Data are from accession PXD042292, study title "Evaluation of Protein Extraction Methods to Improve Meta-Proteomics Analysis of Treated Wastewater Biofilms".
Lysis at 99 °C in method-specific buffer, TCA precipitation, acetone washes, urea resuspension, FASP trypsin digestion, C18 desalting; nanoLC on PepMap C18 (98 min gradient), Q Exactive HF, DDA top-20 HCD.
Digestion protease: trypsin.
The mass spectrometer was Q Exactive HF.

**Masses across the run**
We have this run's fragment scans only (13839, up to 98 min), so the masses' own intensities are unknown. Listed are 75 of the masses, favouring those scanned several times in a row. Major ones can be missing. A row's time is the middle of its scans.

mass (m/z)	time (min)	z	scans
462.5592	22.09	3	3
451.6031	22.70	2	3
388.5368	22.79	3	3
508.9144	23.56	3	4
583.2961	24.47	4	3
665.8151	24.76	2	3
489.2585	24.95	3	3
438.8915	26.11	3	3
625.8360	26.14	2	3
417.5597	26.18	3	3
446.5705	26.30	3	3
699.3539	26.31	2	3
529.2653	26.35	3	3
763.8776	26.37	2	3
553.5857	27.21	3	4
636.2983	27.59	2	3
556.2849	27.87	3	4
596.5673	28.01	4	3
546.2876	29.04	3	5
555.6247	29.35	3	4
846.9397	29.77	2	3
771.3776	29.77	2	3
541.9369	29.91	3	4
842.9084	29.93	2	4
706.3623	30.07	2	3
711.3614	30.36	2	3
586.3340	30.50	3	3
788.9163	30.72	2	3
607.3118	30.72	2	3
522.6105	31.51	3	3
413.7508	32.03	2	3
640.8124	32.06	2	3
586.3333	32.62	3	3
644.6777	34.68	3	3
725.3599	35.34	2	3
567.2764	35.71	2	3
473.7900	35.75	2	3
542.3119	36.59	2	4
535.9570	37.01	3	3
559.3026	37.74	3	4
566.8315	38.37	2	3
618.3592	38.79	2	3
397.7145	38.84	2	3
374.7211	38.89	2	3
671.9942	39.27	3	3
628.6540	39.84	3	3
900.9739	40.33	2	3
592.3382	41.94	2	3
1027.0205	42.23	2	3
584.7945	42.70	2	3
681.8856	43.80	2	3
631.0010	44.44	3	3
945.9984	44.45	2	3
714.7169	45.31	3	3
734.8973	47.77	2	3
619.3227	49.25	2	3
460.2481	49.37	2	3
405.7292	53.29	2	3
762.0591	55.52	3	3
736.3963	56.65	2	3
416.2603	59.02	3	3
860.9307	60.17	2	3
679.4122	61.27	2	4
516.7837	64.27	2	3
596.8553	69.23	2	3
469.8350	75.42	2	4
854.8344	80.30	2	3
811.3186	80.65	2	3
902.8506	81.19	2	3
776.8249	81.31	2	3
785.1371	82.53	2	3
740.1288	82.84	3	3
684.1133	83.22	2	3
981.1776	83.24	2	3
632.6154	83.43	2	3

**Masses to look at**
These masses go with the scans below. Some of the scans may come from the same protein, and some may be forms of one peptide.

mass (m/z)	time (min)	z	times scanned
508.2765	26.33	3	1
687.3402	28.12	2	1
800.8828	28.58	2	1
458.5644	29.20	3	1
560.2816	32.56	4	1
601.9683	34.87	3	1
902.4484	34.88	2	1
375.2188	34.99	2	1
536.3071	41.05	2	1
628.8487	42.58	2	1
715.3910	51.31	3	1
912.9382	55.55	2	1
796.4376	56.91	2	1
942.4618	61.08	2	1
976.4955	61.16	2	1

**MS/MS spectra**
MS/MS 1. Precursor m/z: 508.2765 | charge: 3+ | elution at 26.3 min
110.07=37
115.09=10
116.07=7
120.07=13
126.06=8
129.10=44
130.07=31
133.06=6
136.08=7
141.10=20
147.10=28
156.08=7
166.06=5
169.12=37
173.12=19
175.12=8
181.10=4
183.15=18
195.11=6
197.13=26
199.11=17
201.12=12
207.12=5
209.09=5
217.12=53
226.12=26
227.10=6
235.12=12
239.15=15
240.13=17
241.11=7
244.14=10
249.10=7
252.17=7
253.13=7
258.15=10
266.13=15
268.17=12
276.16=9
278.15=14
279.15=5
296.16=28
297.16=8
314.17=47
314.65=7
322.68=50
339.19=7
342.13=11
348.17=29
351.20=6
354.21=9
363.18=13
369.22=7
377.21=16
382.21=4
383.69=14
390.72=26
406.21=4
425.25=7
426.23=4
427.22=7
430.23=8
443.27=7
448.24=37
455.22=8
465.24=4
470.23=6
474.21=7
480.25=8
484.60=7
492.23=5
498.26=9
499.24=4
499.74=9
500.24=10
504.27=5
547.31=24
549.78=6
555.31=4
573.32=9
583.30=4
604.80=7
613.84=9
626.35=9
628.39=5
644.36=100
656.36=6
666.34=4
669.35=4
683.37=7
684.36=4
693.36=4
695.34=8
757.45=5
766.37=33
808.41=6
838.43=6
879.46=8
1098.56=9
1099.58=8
Peak assignments: no assignments
Candidate peptides: unassigned

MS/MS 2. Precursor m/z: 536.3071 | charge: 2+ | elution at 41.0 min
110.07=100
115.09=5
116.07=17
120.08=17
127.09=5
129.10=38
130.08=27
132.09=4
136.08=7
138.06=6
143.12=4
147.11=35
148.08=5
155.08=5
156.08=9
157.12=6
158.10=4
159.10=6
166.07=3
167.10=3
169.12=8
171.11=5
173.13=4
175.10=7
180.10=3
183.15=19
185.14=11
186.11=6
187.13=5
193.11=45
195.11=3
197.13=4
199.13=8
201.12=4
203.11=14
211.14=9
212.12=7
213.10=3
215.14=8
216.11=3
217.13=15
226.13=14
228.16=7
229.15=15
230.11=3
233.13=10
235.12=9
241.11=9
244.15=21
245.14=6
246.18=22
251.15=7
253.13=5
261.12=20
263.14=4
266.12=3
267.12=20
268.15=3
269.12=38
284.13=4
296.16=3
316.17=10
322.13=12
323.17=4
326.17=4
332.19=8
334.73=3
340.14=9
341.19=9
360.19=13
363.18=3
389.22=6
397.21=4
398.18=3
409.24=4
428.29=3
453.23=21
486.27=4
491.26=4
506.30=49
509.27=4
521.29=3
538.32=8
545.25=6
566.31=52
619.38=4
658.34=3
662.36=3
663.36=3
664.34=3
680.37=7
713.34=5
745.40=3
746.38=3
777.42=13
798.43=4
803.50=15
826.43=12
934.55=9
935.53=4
Peak assignments: 246.18 = y_2 +VK, 409.24 = y_3 +Y, 506.30 = y_4 +P, 619.38 = y_5 +L, 803.50 = y_7 +AL, 934.55 = y_8 +M, 340.14 = b_3 +HMA, 453.23 = b_4 +L, 566.31 = b_5 +L, 663.36 = b_6 +P, 332.19 = b_6++, 826.43 = b_7 +Y, 129.10 = y_1-H2O, 245.14 = y_4-NH3++, 322.13 = b_3-H2O, 241.11 = a_2, 538.32 = a_5, 798.43 = a_7, 316.17 = int. MAL, 360.19 = int. PYV, 110.07 = imm H, 136.08 = imm Y
Candidate peptides:
1) HMALLPYVK - 99%

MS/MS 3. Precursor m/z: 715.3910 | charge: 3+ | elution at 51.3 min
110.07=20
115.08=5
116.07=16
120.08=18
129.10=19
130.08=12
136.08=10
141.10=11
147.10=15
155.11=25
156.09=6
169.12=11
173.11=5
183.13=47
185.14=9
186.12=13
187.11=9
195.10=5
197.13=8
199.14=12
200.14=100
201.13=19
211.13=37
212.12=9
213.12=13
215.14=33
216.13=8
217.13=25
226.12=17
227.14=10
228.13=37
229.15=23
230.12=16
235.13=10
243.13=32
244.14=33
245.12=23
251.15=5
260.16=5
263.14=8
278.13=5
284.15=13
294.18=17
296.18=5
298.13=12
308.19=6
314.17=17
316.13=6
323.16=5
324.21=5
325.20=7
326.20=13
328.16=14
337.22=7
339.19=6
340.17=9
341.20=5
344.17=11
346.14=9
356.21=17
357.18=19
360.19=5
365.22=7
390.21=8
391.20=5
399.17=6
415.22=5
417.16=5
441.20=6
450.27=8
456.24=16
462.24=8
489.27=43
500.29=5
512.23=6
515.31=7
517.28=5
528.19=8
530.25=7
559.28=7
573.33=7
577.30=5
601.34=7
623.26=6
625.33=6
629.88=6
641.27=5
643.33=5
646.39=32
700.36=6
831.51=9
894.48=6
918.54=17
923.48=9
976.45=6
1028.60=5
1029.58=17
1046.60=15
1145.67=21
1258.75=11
Peak assignments: 294.18 = y_2 +FK, 197.13 = y_3++ +V, 450.27 = y_4 +G, 646.39 = y_6 +PV, 831.51 = y_8 +GK, 918.54 = y_9 +S, 1046.60 = y_10 +Q, 1145.67 = y_11 +V, 573.33 = y_11++, 1258.75 = y_12 +L, 629.88 = y_12++, 894.48 = y_17++, 228.13 = b_2 +NL, 357.18 = b_3 +E, 217.13 = y_4-NH3++, 1028.60 = y_10-H2O, 1029.58 = y_10-NH3, 200.14 = a_2, 314.17 = int. LEA, 417.16 = int. ADET, 500.29 = int. PVGVF, 120.08 = imm F
Candidate peptides:
1) NLEADETLLVQSGKPVGVFK - 99%

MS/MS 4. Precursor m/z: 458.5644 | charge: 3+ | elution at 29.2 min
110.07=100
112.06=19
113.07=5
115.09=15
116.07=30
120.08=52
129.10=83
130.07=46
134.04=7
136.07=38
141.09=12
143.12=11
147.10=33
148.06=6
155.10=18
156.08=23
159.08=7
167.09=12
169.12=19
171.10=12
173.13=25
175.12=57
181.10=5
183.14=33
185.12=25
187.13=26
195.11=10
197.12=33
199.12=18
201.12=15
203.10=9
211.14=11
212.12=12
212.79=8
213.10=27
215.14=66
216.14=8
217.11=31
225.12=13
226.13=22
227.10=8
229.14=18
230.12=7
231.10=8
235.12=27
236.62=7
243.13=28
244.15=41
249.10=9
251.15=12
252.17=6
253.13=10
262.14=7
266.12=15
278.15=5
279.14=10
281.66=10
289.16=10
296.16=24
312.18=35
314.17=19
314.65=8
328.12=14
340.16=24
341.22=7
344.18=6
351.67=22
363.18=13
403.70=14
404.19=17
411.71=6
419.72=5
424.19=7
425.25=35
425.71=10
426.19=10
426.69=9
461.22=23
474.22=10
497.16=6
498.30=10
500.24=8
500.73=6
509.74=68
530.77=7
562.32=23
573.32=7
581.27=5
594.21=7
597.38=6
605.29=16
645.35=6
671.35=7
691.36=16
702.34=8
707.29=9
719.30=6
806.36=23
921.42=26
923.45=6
Peak assignments: 175.12 = y_1 +R, 312.18 = y_2 +H, 562.32 = y_4 +HL, 281.66 = y_4++, 691.36 = y_5 +E, 403.70 = y_6++ +D, 921.42 = y_7 +D, 461.22 = y_7++, 509.74 = y_8++ +P, 340.16 = y_8+++, 243.13 = b_2 +EL, 500.73 = y_8-H2O++, 328.12 = int. PDD, 497.16 = int. DDEH, 594.21 = int. PDDEH, 110.07 = imm H
Candidate peptides:
1) ELIPDDEHLHR - 99%

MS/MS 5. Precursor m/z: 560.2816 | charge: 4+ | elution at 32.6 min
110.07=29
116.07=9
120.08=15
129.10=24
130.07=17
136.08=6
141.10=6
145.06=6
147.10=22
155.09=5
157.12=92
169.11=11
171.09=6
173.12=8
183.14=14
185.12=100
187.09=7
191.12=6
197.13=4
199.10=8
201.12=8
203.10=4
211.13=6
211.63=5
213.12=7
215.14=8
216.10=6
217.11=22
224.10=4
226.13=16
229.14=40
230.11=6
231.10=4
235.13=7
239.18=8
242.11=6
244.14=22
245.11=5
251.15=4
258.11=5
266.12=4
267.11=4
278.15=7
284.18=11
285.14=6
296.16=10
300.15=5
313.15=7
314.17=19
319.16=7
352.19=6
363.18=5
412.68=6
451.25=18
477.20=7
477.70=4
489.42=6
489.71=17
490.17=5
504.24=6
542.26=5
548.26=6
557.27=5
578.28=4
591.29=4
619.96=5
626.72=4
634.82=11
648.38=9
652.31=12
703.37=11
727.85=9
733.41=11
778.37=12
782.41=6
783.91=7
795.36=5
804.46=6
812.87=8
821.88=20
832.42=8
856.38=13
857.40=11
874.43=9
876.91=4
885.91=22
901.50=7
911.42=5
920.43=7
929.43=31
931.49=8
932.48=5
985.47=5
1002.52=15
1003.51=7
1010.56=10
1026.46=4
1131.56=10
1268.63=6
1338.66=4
Peak assignments: 319.16 = y_3 +GDK, 703.37 = y_6 +LRD, 352.19 = y_6++, 235.13 = y_6+++, 832.42 = y_7 +E, 931.49 = y_8 +V, 1002.52 = y_9 +A, 1131.56 = y_10 +E, 1268.63 = y_11 +H, 634.82 = y_11++, 727.85 = y_13++ +GE, 778.37 = y_14++ +T, 821.88 = y_15++ +S, 548.26 = y_15+++, 857.40 = y_16++ +A, 885.91 = y_17++ +G, 929.43 = y_18++ +S, 619.96 = y_18+++, 652.31 = y_19+++ +P, 185.12 = b_2 +AL, 245.11 = y_2-NH3, 557.27 = y_10-H2O++, 876.91 = y_17-H2O++, 920.43 = y_18-H2O++, 216.10 = int. SGA, 224.10 = int. PSG-H2O, 242.11 = int. PSG, 300.15 = int. EAV, 313.15 = int. PSGA, 110.07 = imm H
Candidate peptides:
1) ALVPSGASTGEHEAVELRDGDK - 99%

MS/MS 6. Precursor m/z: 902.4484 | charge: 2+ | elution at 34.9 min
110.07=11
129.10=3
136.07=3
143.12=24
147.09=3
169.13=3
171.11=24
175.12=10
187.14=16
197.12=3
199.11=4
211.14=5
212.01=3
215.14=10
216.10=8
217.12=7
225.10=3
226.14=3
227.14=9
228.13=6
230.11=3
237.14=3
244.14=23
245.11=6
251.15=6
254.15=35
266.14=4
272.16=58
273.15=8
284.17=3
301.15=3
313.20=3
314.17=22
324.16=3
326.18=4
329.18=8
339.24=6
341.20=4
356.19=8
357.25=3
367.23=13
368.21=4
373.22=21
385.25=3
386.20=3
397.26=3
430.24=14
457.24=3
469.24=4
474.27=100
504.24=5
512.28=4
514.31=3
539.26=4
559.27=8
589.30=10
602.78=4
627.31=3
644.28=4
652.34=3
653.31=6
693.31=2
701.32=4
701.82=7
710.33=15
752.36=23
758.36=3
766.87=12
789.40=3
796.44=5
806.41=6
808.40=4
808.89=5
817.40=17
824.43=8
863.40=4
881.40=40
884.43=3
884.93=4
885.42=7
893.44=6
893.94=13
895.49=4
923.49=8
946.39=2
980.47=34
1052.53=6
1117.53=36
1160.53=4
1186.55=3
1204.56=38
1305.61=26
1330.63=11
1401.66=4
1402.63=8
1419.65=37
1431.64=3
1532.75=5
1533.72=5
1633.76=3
Peak assignments: 175.12 = y_1 +R, 373.22 = y_3 +PT, 474.27 = y_4 +T, 589.30 = y_5 +D, 752.36 = y_6 +Y, 881.40 = y_7 +E, 980.47 = y_8 +V, 1117.53 = y_9 +H, 559.27 = y_9++, 1204.56 = y_10 +S, 602.78 = y_10++, 1305.61 = y_11 +T, 653.31 = y_11++, 1419.65 = y_12 +N, 710.33 = y_12++, 1532.75 = y_13 +I, 766.87 = y_13++, 817.40 = y_14++ +T, 171.11 = b_2 +GI, 272.16 = b_3 +T, 385.25 = b_4 +I, 824.43 = b_8, 923.49 = b_9 +V, 1052.53 = b_10 +E, 1330.63 = b_12 +YD, 356.19 = y_3-NH3, 457.24 = y_4-NH3, 863.40 = y_7-H2O, 1186.55 = y_10-H2O, 1402.63 = y_12-NH3, 701.32 = y_12-H2O++, 701.82 = y_12-NH3++, 758.36 = y_13-NH3++, 808.89 = y_14-NH3++, 254.15 = b_3-H2O, 367.23 = b_4-H2O, 806.41 = b_8-H2O, 143.12 = a_2, 357.25 = a_4, 796.44 = a_8, 893.44 = parent-H2O++, 893.94 = parent-NH3++, 187.14 = int. IT-CO, 215.14 = int. IT, 225.10 = int. SH, 228.13 = int. IN, 237.14 = int. HV, 329.18 = int. TIN, 110.07 = imm H
Candidate peptides:
1) GITINTSHVEYDTPTR - 99%

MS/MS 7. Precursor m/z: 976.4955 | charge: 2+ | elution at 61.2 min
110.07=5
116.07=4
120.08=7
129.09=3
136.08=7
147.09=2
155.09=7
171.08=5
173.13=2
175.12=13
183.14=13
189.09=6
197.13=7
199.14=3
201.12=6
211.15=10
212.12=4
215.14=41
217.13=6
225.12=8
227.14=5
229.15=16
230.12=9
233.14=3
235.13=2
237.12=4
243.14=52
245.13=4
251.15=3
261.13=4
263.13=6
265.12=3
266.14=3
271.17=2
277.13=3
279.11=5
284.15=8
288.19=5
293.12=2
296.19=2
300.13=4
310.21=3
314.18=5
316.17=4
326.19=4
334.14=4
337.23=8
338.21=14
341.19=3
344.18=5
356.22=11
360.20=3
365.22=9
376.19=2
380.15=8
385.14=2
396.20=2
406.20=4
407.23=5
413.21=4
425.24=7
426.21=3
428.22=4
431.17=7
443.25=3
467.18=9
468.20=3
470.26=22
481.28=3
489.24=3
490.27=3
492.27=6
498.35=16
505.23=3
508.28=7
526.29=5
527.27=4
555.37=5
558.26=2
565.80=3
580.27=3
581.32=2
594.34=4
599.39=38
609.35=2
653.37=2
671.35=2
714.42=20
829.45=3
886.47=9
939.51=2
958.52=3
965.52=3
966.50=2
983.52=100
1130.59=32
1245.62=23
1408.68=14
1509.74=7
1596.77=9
Peak assignments: 175.12 = y_1 +R, 498.35 = y_4 +PII, 599.39 = y_5 +T, 714.42 = y_6 +D, 829.45 = y_7 +D, 886.47 = y_8 +G, 983.52 = y_9 +P, 492.27 = y_9++, 1130.59 = y_10 +F, 565.80 = y_10++, 1245.62 = y_11 +D, 1408.68 = y_12 +Y, 1509.74 = y_13 +T, 1596.77 = y_14 +S, 243.14 = b_2 +EL, 356.22 = b_3 +L, 443.25 = b_4 +S, 965.52 = y_9-H2O, 966.50 = y_9-NH3, 225.12 = b_2-H2O, 338.21 = b_3-H2O, 425.24 = b_4-H2O, 526.29 = b_5-H2O, 215.14 = a_2, 173.13 = int. LS-CO, 189.09 = int. ST, 201.12 = int. LS, 211.15 = int. PI, 237.12 = int. TY-CO, 265.12 = int. TY, 380.15 = int. TYD, 385.14 = int. PGDD, 467.18 = int. STYD, 120.08 = imm F, 136.08 = imm Y
Candidate peptides:
1) ELLSTYDFPGDDTPIIR - 90%

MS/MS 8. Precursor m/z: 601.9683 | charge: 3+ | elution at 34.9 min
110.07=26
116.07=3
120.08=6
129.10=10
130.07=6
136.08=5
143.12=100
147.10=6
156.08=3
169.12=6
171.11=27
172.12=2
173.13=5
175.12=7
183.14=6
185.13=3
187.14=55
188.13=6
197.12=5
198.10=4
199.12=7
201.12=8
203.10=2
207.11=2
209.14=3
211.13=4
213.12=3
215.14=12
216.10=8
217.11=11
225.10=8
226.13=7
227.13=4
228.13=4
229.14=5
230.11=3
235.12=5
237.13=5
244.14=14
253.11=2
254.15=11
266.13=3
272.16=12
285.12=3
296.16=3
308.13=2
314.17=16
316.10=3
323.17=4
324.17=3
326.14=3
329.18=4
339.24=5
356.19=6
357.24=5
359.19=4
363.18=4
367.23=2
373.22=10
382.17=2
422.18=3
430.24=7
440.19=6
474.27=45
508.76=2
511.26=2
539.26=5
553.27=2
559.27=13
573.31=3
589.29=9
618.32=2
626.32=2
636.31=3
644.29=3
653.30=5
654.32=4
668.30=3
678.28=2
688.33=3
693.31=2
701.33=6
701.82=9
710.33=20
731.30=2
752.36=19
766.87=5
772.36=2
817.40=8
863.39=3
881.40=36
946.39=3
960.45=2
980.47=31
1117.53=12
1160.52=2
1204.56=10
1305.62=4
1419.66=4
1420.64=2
The same neutral mass as scan 6, at another charge and at about the same time. The peaks in common include that scan's y_9++, y_10, y_11, y_11++, y_12, y_12++, y_13++ and y_14++.
Peak assignments: 175.12 = y_1 +R, 373.22 = y_3 +PT, 474.27 = y_4 +T, 589.29 = y_5 +D, 752.36 = y_6 +Y, 881.40 = y_7 +E, 980.47 = y_8 +V, 1117.53 = y_9 +H, 559.27 = y_9++, 1204.56 = y_10 +S, 1305.62 = y_11 +T, 653.30 = y_11++, 1419.66 = y_12 +N, 710.33 = y_12++, 766.87 = y_13++ +I, 817.40 = y_14++ +T, 272.16 = b_3 +GIT, 130.07 = y_2-NH3++, 356.19 = y_3-NH3, 863.39 = y_7-H2O, 701.33 = y_12-H2O++, 701.82 = y_12-NH3++, 254.15 = b_3-H2O, 367.23 = b_4-H2O, 143.12 = a_2, 209.14 = int. HV-CO, 215.14 = int. IT, 225.10 = int. SH, 228.13 = int. IN, 237.13 = int. HV, 308.13 = int. TSH-H2O, 324.17 = int. SHV, 326.14 = int. TSH, 329.18 = int. TIN, 440.19 = int. NTSH, 110.07 = imm H, 136.08 = imm Y
Candidate peptides:
1) GITINTSHVEYDTPTR - 99%

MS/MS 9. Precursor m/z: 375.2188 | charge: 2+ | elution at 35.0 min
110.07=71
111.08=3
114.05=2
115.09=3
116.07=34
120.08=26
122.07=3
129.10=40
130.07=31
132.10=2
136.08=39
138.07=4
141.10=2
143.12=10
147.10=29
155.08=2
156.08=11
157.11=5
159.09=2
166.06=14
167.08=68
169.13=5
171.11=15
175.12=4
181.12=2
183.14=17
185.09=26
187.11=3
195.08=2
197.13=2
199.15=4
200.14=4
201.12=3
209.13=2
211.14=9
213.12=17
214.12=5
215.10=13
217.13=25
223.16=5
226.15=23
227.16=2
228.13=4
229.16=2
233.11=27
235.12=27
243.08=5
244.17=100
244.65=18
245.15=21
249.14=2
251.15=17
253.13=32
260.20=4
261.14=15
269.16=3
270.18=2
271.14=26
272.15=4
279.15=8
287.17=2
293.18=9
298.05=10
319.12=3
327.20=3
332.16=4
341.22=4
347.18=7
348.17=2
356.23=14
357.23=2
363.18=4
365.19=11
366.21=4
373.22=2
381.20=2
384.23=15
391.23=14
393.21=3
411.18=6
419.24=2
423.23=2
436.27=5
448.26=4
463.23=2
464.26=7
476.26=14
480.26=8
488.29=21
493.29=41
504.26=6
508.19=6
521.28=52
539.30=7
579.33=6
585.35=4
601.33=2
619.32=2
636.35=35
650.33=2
Peak assignments: 175.12 = y_1 +R, 579.33 = y_5, 636.35 = y_6 +G, 171.11 = b_2 +LG, 228.13 = b_3 +G, 341.22 = b_4 +I, 488.29 = b_5 +F, 619.32 = y_6-NH3, 143.12 = a_2, 200.14 = a_3, 366.21 = parent-H2O++, 120.08 = imm F
Candidate peptides:
1) LGGIFSR - 90%

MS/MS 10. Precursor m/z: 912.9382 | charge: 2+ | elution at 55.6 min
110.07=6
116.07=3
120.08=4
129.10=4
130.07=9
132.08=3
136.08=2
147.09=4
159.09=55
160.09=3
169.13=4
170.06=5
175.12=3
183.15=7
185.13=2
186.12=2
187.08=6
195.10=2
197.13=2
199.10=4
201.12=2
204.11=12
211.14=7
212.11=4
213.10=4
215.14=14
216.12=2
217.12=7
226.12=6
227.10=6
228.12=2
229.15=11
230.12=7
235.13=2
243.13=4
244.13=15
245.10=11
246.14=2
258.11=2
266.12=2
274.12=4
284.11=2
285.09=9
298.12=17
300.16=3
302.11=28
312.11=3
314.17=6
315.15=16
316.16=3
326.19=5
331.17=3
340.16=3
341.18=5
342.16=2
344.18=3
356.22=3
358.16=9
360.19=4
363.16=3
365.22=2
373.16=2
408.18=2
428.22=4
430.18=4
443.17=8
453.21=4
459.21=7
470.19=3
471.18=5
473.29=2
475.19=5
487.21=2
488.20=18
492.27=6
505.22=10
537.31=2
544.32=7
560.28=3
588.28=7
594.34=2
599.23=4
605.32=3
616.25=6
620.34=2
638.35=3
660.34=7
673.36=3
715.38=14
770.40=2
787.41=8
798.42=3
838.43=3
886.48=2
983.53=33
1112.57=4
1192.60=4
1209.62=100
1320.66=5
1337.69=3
Peak assignments: 175.12 = y_1 +R, 473.29 = y_4 +LNA, 544.32 = y_5 +A, 673.36 = y_6 +E, 787.41 = y_7 +N, 886.48 = y_8 +V, 983.53 = y_9 +P, 492.27 = y_9++, 1112.57 = y_10 +E, 1209.62 = y_11 +P, 605.32 = y_11++, 1337.69 = y_12 +Q, 302.11 = b_2 +WD, 488.20 = b_3 +W, 616.25 = b_4 +Q, 1192.60 = y_11-NH3, 1320.66 = y_12-NH3, 660.34 = y_12-H2O++, 470.19 = b_3-H2O, 599.23 = b_4-NH3, 274.12 = a_2, 197.13 = int. PV, 227.10 = int. PE, 315.15 = int. WQ, 428.22 = int. NEAL, 159.09 = imm W
Candidate peptides:
1) WDWQPEPVNEALNAR - 99%

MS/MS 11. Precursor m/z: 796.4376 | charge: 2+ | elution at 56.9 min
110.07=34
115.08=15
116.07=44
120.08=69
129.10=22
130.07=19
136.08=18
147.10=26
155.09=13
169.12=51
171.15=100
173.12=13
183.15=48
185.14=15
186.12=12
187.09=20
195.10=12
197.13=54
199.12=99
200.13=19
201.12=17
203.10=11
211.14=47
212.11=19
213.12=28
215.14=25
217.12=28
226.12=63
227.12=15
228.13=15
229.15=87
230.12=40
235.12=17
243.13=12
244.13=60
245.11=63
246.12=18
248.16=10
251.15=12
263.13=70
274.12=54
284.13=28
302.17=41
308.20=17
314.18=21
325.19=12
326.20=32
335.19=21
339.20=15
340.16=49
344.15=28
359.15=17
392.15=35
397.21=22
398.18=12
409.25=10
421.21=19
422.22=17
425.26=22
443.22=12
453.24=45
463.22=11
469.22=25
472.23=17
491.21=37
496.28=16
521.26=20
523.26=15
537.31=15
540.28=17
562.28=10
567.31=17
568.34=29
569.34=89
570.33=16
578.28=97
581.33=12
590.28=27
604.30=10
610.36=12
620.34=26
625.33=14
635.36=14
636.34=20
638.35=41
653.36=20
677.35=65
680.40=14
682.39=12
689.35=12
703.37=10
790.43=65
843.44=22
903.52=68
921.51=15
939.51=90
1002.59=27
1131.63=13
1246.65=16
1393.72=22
Peak assignments: 248.16 = y_2 +TK, 335.19 = y_3 +S, 521.26 = y_5 +GE, 578.28 = y_6 +G, 677.35 = y_7 +V, 790.43 = y_8 +L, 903.52 = y_9 +I, 1002.59 = y_10 +V, 1131.63 = y_11 +E, 1246.65 = y_12 +D, 1393.72 = y_13 +F, 590.28 = b_5, 689.35 = b_6 +V, 562.28 = a_5, 120.08 = imm F
Candidate peptides:
1) VVFDEVILVGGESTK - 99%

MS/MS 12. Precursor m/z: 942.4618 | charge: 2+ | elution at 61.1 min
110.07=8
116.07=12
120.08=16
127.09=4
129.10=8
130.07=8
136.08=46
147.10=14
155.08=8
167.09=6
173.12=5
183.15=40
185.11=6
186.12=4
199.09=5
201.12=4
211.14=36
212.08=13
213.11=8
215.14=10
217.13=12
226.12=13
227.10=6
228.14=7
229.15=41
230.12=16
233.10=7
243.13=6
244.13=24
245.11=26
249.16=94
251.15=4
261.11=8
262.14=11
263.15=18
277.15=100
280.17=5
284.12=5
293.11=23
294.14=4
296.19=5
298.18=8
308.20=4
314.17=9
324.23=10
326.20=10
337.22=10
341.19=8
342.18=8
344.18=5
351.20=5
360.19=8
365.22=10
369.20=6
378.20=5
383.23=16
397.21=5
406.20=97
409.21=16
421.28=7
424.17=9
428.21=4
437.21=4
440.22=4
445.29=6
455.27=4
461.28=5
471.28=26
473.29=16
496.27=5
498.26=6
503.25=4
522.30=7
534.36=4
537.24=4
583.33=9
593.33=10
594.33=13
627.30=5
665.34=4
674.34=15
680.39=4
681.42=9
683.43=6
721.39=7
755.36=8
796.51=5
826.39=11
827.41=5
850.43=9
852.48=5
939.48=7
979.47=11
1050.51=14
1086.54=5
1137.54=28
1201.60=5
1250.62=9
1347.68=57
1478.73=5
Peak assignments: 262.14 = y_2 +DK, 409.21 = y_3 +F, 593.33 = y_5 +AL, 721.39 = y_6 +Q, 850.43 = y_7 +E, 979.47 = y_8 +E, 1050.51 = y_9 +A, 1137.54 = y_10 +S, 1250.62 = y_11 +L, 1347.68 = y_12 +P, 674.34 = y_12++, 1478.73 = y_13 +M, 277.15 = b_2 +IY, 406.20 = b_3 +E, 537.24 = b_4 +M, 245.11 = y_2-NH3, 665.34 = y_12-H2O++, 249.16 = a_2, 378.20 = a_3, 183.15 = int. PL-CO, 211.14 = int. PL, 293.11 = int. YE, 298.18 = int. PLS, 342.18 = int. MPL, 498.26 = int. PLSAE, 627.30 = int. PLSAEE, 120.08 = imm F, 136.08 = imm Y
Candidate peptides:
1) IYEMPLSAEEQALFDK - 99%

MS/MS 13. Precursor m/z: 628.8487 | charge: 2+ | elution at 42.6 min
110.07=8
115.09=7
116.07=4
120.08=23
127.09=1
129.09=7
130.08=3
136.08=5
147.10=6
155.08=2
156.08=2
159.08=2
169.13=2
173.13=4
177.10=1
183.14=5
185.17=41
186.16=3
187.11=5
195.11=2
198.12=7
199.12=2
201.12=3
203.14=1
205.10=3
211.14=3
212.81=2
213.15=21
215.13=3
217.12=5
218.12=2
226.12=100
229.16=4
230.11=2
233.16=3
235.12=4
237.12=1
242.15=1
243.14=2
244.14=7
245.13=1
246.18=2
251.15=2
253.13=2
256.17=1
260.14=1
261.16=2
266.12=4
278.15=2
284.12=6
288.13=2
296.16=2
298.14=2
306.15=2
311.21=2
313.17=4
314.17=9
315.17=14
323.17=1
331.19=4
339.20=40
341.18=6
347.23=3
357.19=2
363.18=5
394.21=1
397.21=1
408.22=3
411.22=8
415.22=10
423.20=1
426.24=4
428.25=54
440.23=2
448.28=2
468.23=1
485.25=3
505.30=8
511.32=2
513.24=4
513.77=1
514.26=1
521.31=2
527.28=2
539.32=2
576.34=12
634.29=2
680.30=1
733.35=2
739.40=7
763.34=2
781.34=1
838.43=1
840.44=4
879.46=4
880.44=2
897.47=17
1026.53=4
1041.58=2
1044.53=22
Peak assignments: 246.18 = y_2 +VK, 347.23 = y_3 +T, 448.28 = y_4 +T, 505.30 = y_5 +G, 576.34 = y_6 +A, 739.40 = y_7 +Y, 840.44 = y_8 +T, 897.47 = y_9 +G, 1044.53 = y_10 +F, 229.16 = y_2-NH3, 879.46 = y_9-H2O, 880.44 = y_9-NH3, 440.23 = y_9-H2O++, 1026.53 = y_10-H2O, 513.77 = y_10-H2O++, 514.26 = y_10-NH3++, 185.17 = a_2, 230.11 = int. AGT, 288.13 = int. FGT-H2O, 306.15 = int. FGT, 120.08 = imm F, 136.08 = imm Y
Candidate peptides:
1) VLFGTYAGTTVK - 99%

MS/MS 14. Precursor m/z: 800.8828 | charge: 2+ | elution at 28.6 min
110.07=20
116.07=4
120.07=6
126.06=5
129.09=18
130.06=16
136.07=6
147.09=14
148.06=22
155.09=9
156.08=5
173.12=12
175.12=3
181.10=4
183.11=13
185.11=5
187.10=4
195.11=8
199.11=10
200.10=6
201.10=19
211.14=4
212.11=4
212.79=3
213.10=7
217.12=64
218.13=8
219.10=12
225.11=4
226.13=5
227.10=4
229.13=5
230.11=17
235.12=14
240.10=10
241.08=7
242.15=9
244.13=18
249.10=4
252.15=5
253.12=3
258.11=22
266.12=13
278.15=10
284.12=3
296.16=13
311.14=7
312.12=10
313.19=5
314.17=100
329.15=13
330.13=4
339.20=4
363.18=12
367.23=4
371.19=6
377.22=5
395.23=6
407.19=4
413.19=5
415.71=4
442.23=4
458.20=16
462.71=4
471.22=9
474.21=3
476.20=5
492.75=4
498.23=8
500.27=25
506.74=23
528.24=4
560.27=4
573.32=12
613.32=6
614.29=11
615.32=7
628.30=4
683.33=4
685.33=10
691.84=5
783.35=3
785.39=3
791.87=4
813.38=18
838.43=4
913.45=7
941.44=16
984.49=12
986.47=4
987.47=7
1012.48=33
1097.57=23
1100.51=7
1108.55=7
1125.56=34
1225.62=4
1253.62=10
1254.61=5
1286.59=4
Peak assignments: 148.06 = y_1 +E, 219.10 = y_2 +A, 476.20 = y_4 +QE, 987.47 = y_9, 200.10 = b_2 +AQ, 614.29 = b_5 +REE, 685.33 = b_6 +A, 813.38 = b_7 +Q, 407.19 = b_7++, 941.44 = b_8 +Q, 471.22 = b_8++, 1012.48 = b_9 +A, 506.74 = b_9++, 1125.56 = b_10 +I, 1253.62 = b_11 +Q, 691.84 = b_12++ +E, 330.13 = y_3-H2O, 462.71 = b_8-NH3++, 498.23 = b_9-NH3++, 1108.55 = b_10-NH3, 683.33 = b_12-NH3++, 785.39 = a_7, 913.45 = a_8, 984.49 = a_9, 1097.57 = a_10, 791.87 = parent-H2O++, 313.19 = int. QAI, 371.19 = int. IQE, 442.23 = int. AIQE
Candidate peptides:
1) AQREEAQQAIQEAE - 99%

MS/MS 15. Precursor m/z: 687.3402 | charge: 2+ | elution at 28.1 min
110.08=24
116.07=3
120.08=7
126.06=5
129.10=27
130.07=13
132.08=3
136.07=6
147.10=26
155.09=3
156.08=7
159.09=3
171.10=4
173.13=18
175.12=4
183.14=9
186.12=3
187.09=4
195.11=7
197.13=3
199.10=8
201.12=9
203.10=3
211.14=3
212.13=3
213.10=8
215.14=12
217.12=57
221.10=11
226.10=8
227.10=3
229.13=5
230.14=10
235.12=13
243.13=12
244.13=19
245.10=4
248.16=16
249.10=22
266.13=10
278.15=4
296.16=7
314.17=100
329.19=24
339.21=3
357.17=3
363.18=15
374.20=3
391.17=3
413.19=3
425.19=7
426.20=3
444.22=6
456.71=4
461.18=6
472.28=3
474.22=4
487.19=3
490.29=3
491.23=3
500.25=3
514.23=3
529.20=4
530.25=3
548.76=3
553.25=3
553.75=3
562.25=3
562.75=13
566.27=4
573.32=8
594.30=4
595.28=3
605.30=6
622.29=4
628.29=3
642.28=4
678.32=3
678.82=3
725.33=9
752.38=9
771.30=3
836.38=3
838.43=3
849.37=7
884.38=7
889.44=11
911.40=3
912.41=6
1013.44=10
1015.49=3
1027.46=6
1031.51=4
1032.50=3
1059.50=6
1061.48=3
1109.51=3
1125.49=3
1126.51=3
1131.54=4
Peak assignments: 248.16 = y_2 +TK, 490.29 = y_4 +EI, 752.38 = y_6 +FD, 889.44 = y_7 +H, 1131.54 = y_9 +NQ, 566.27 = y_9++, 357.17 = b_3 +LEN, 622.29 = b_5 +QH, 884.38 = b_7 +FD, 1013.44 = b_8 +E, 1126.51 = b_9 +I, 472.28 = y_4-H2O, 500.25 = y_8-H2O++, 215.14 = a_2, 594.30 = a_5, 678.82 = parent-NH3++
Candidate peptides:
1) LENQHFDEITK - 90%

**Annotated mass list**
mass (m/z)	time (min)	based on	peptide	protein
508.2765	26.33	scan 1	not assigned	-
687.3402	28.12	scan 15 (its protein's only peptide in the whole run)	LENQHFDEITK	cyoB (rests on one peptide)
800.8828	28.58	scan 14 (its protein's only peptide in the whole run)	AQREEAQQAIQEAE	rpsF (rests on one peptide)
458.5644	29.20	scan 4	ELIPDDEHLHR	hutU
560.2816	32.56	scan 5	ALVPSGASTGEHEAVELRDGDK	eno
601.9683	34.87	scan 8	GITINTSHVEYDTPTR	tufA
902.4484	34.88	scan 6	GITINTSHVEYDTPTR	tufA
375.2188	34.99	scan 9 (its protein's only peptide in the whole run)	LGGIFSR	ravA (rests on one peptide)
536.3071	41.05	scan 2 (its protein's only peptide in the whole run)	HMALLPYVK	rpsR (rests on one peptide)
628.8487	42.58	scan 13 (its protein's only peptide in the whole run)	VLFGTYAGTTVK	groES (rests on one peptide)
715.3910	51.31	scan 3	NLEADETLLVQSGKPVGVFK	hutU
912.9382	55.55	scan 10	WDWQPEPVNEALNAR	pnp
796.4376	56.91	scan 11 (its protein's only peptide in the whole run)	VVFDEVILVGGESTK	rplU (rests on one peptide)
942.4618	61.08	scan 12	IYEMPLSAEEQALFDK	ldh2
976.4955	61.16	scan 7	ELLSTYDFPGDDTPIIR	tuf

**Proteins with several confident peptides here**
- Scans 3 and 4: 2 peptides of Urocanate hydratase (hutU, S7WWF8, Acinetobacter junii). These scans cover residues 75-94 and 383-393 of its 558 residues.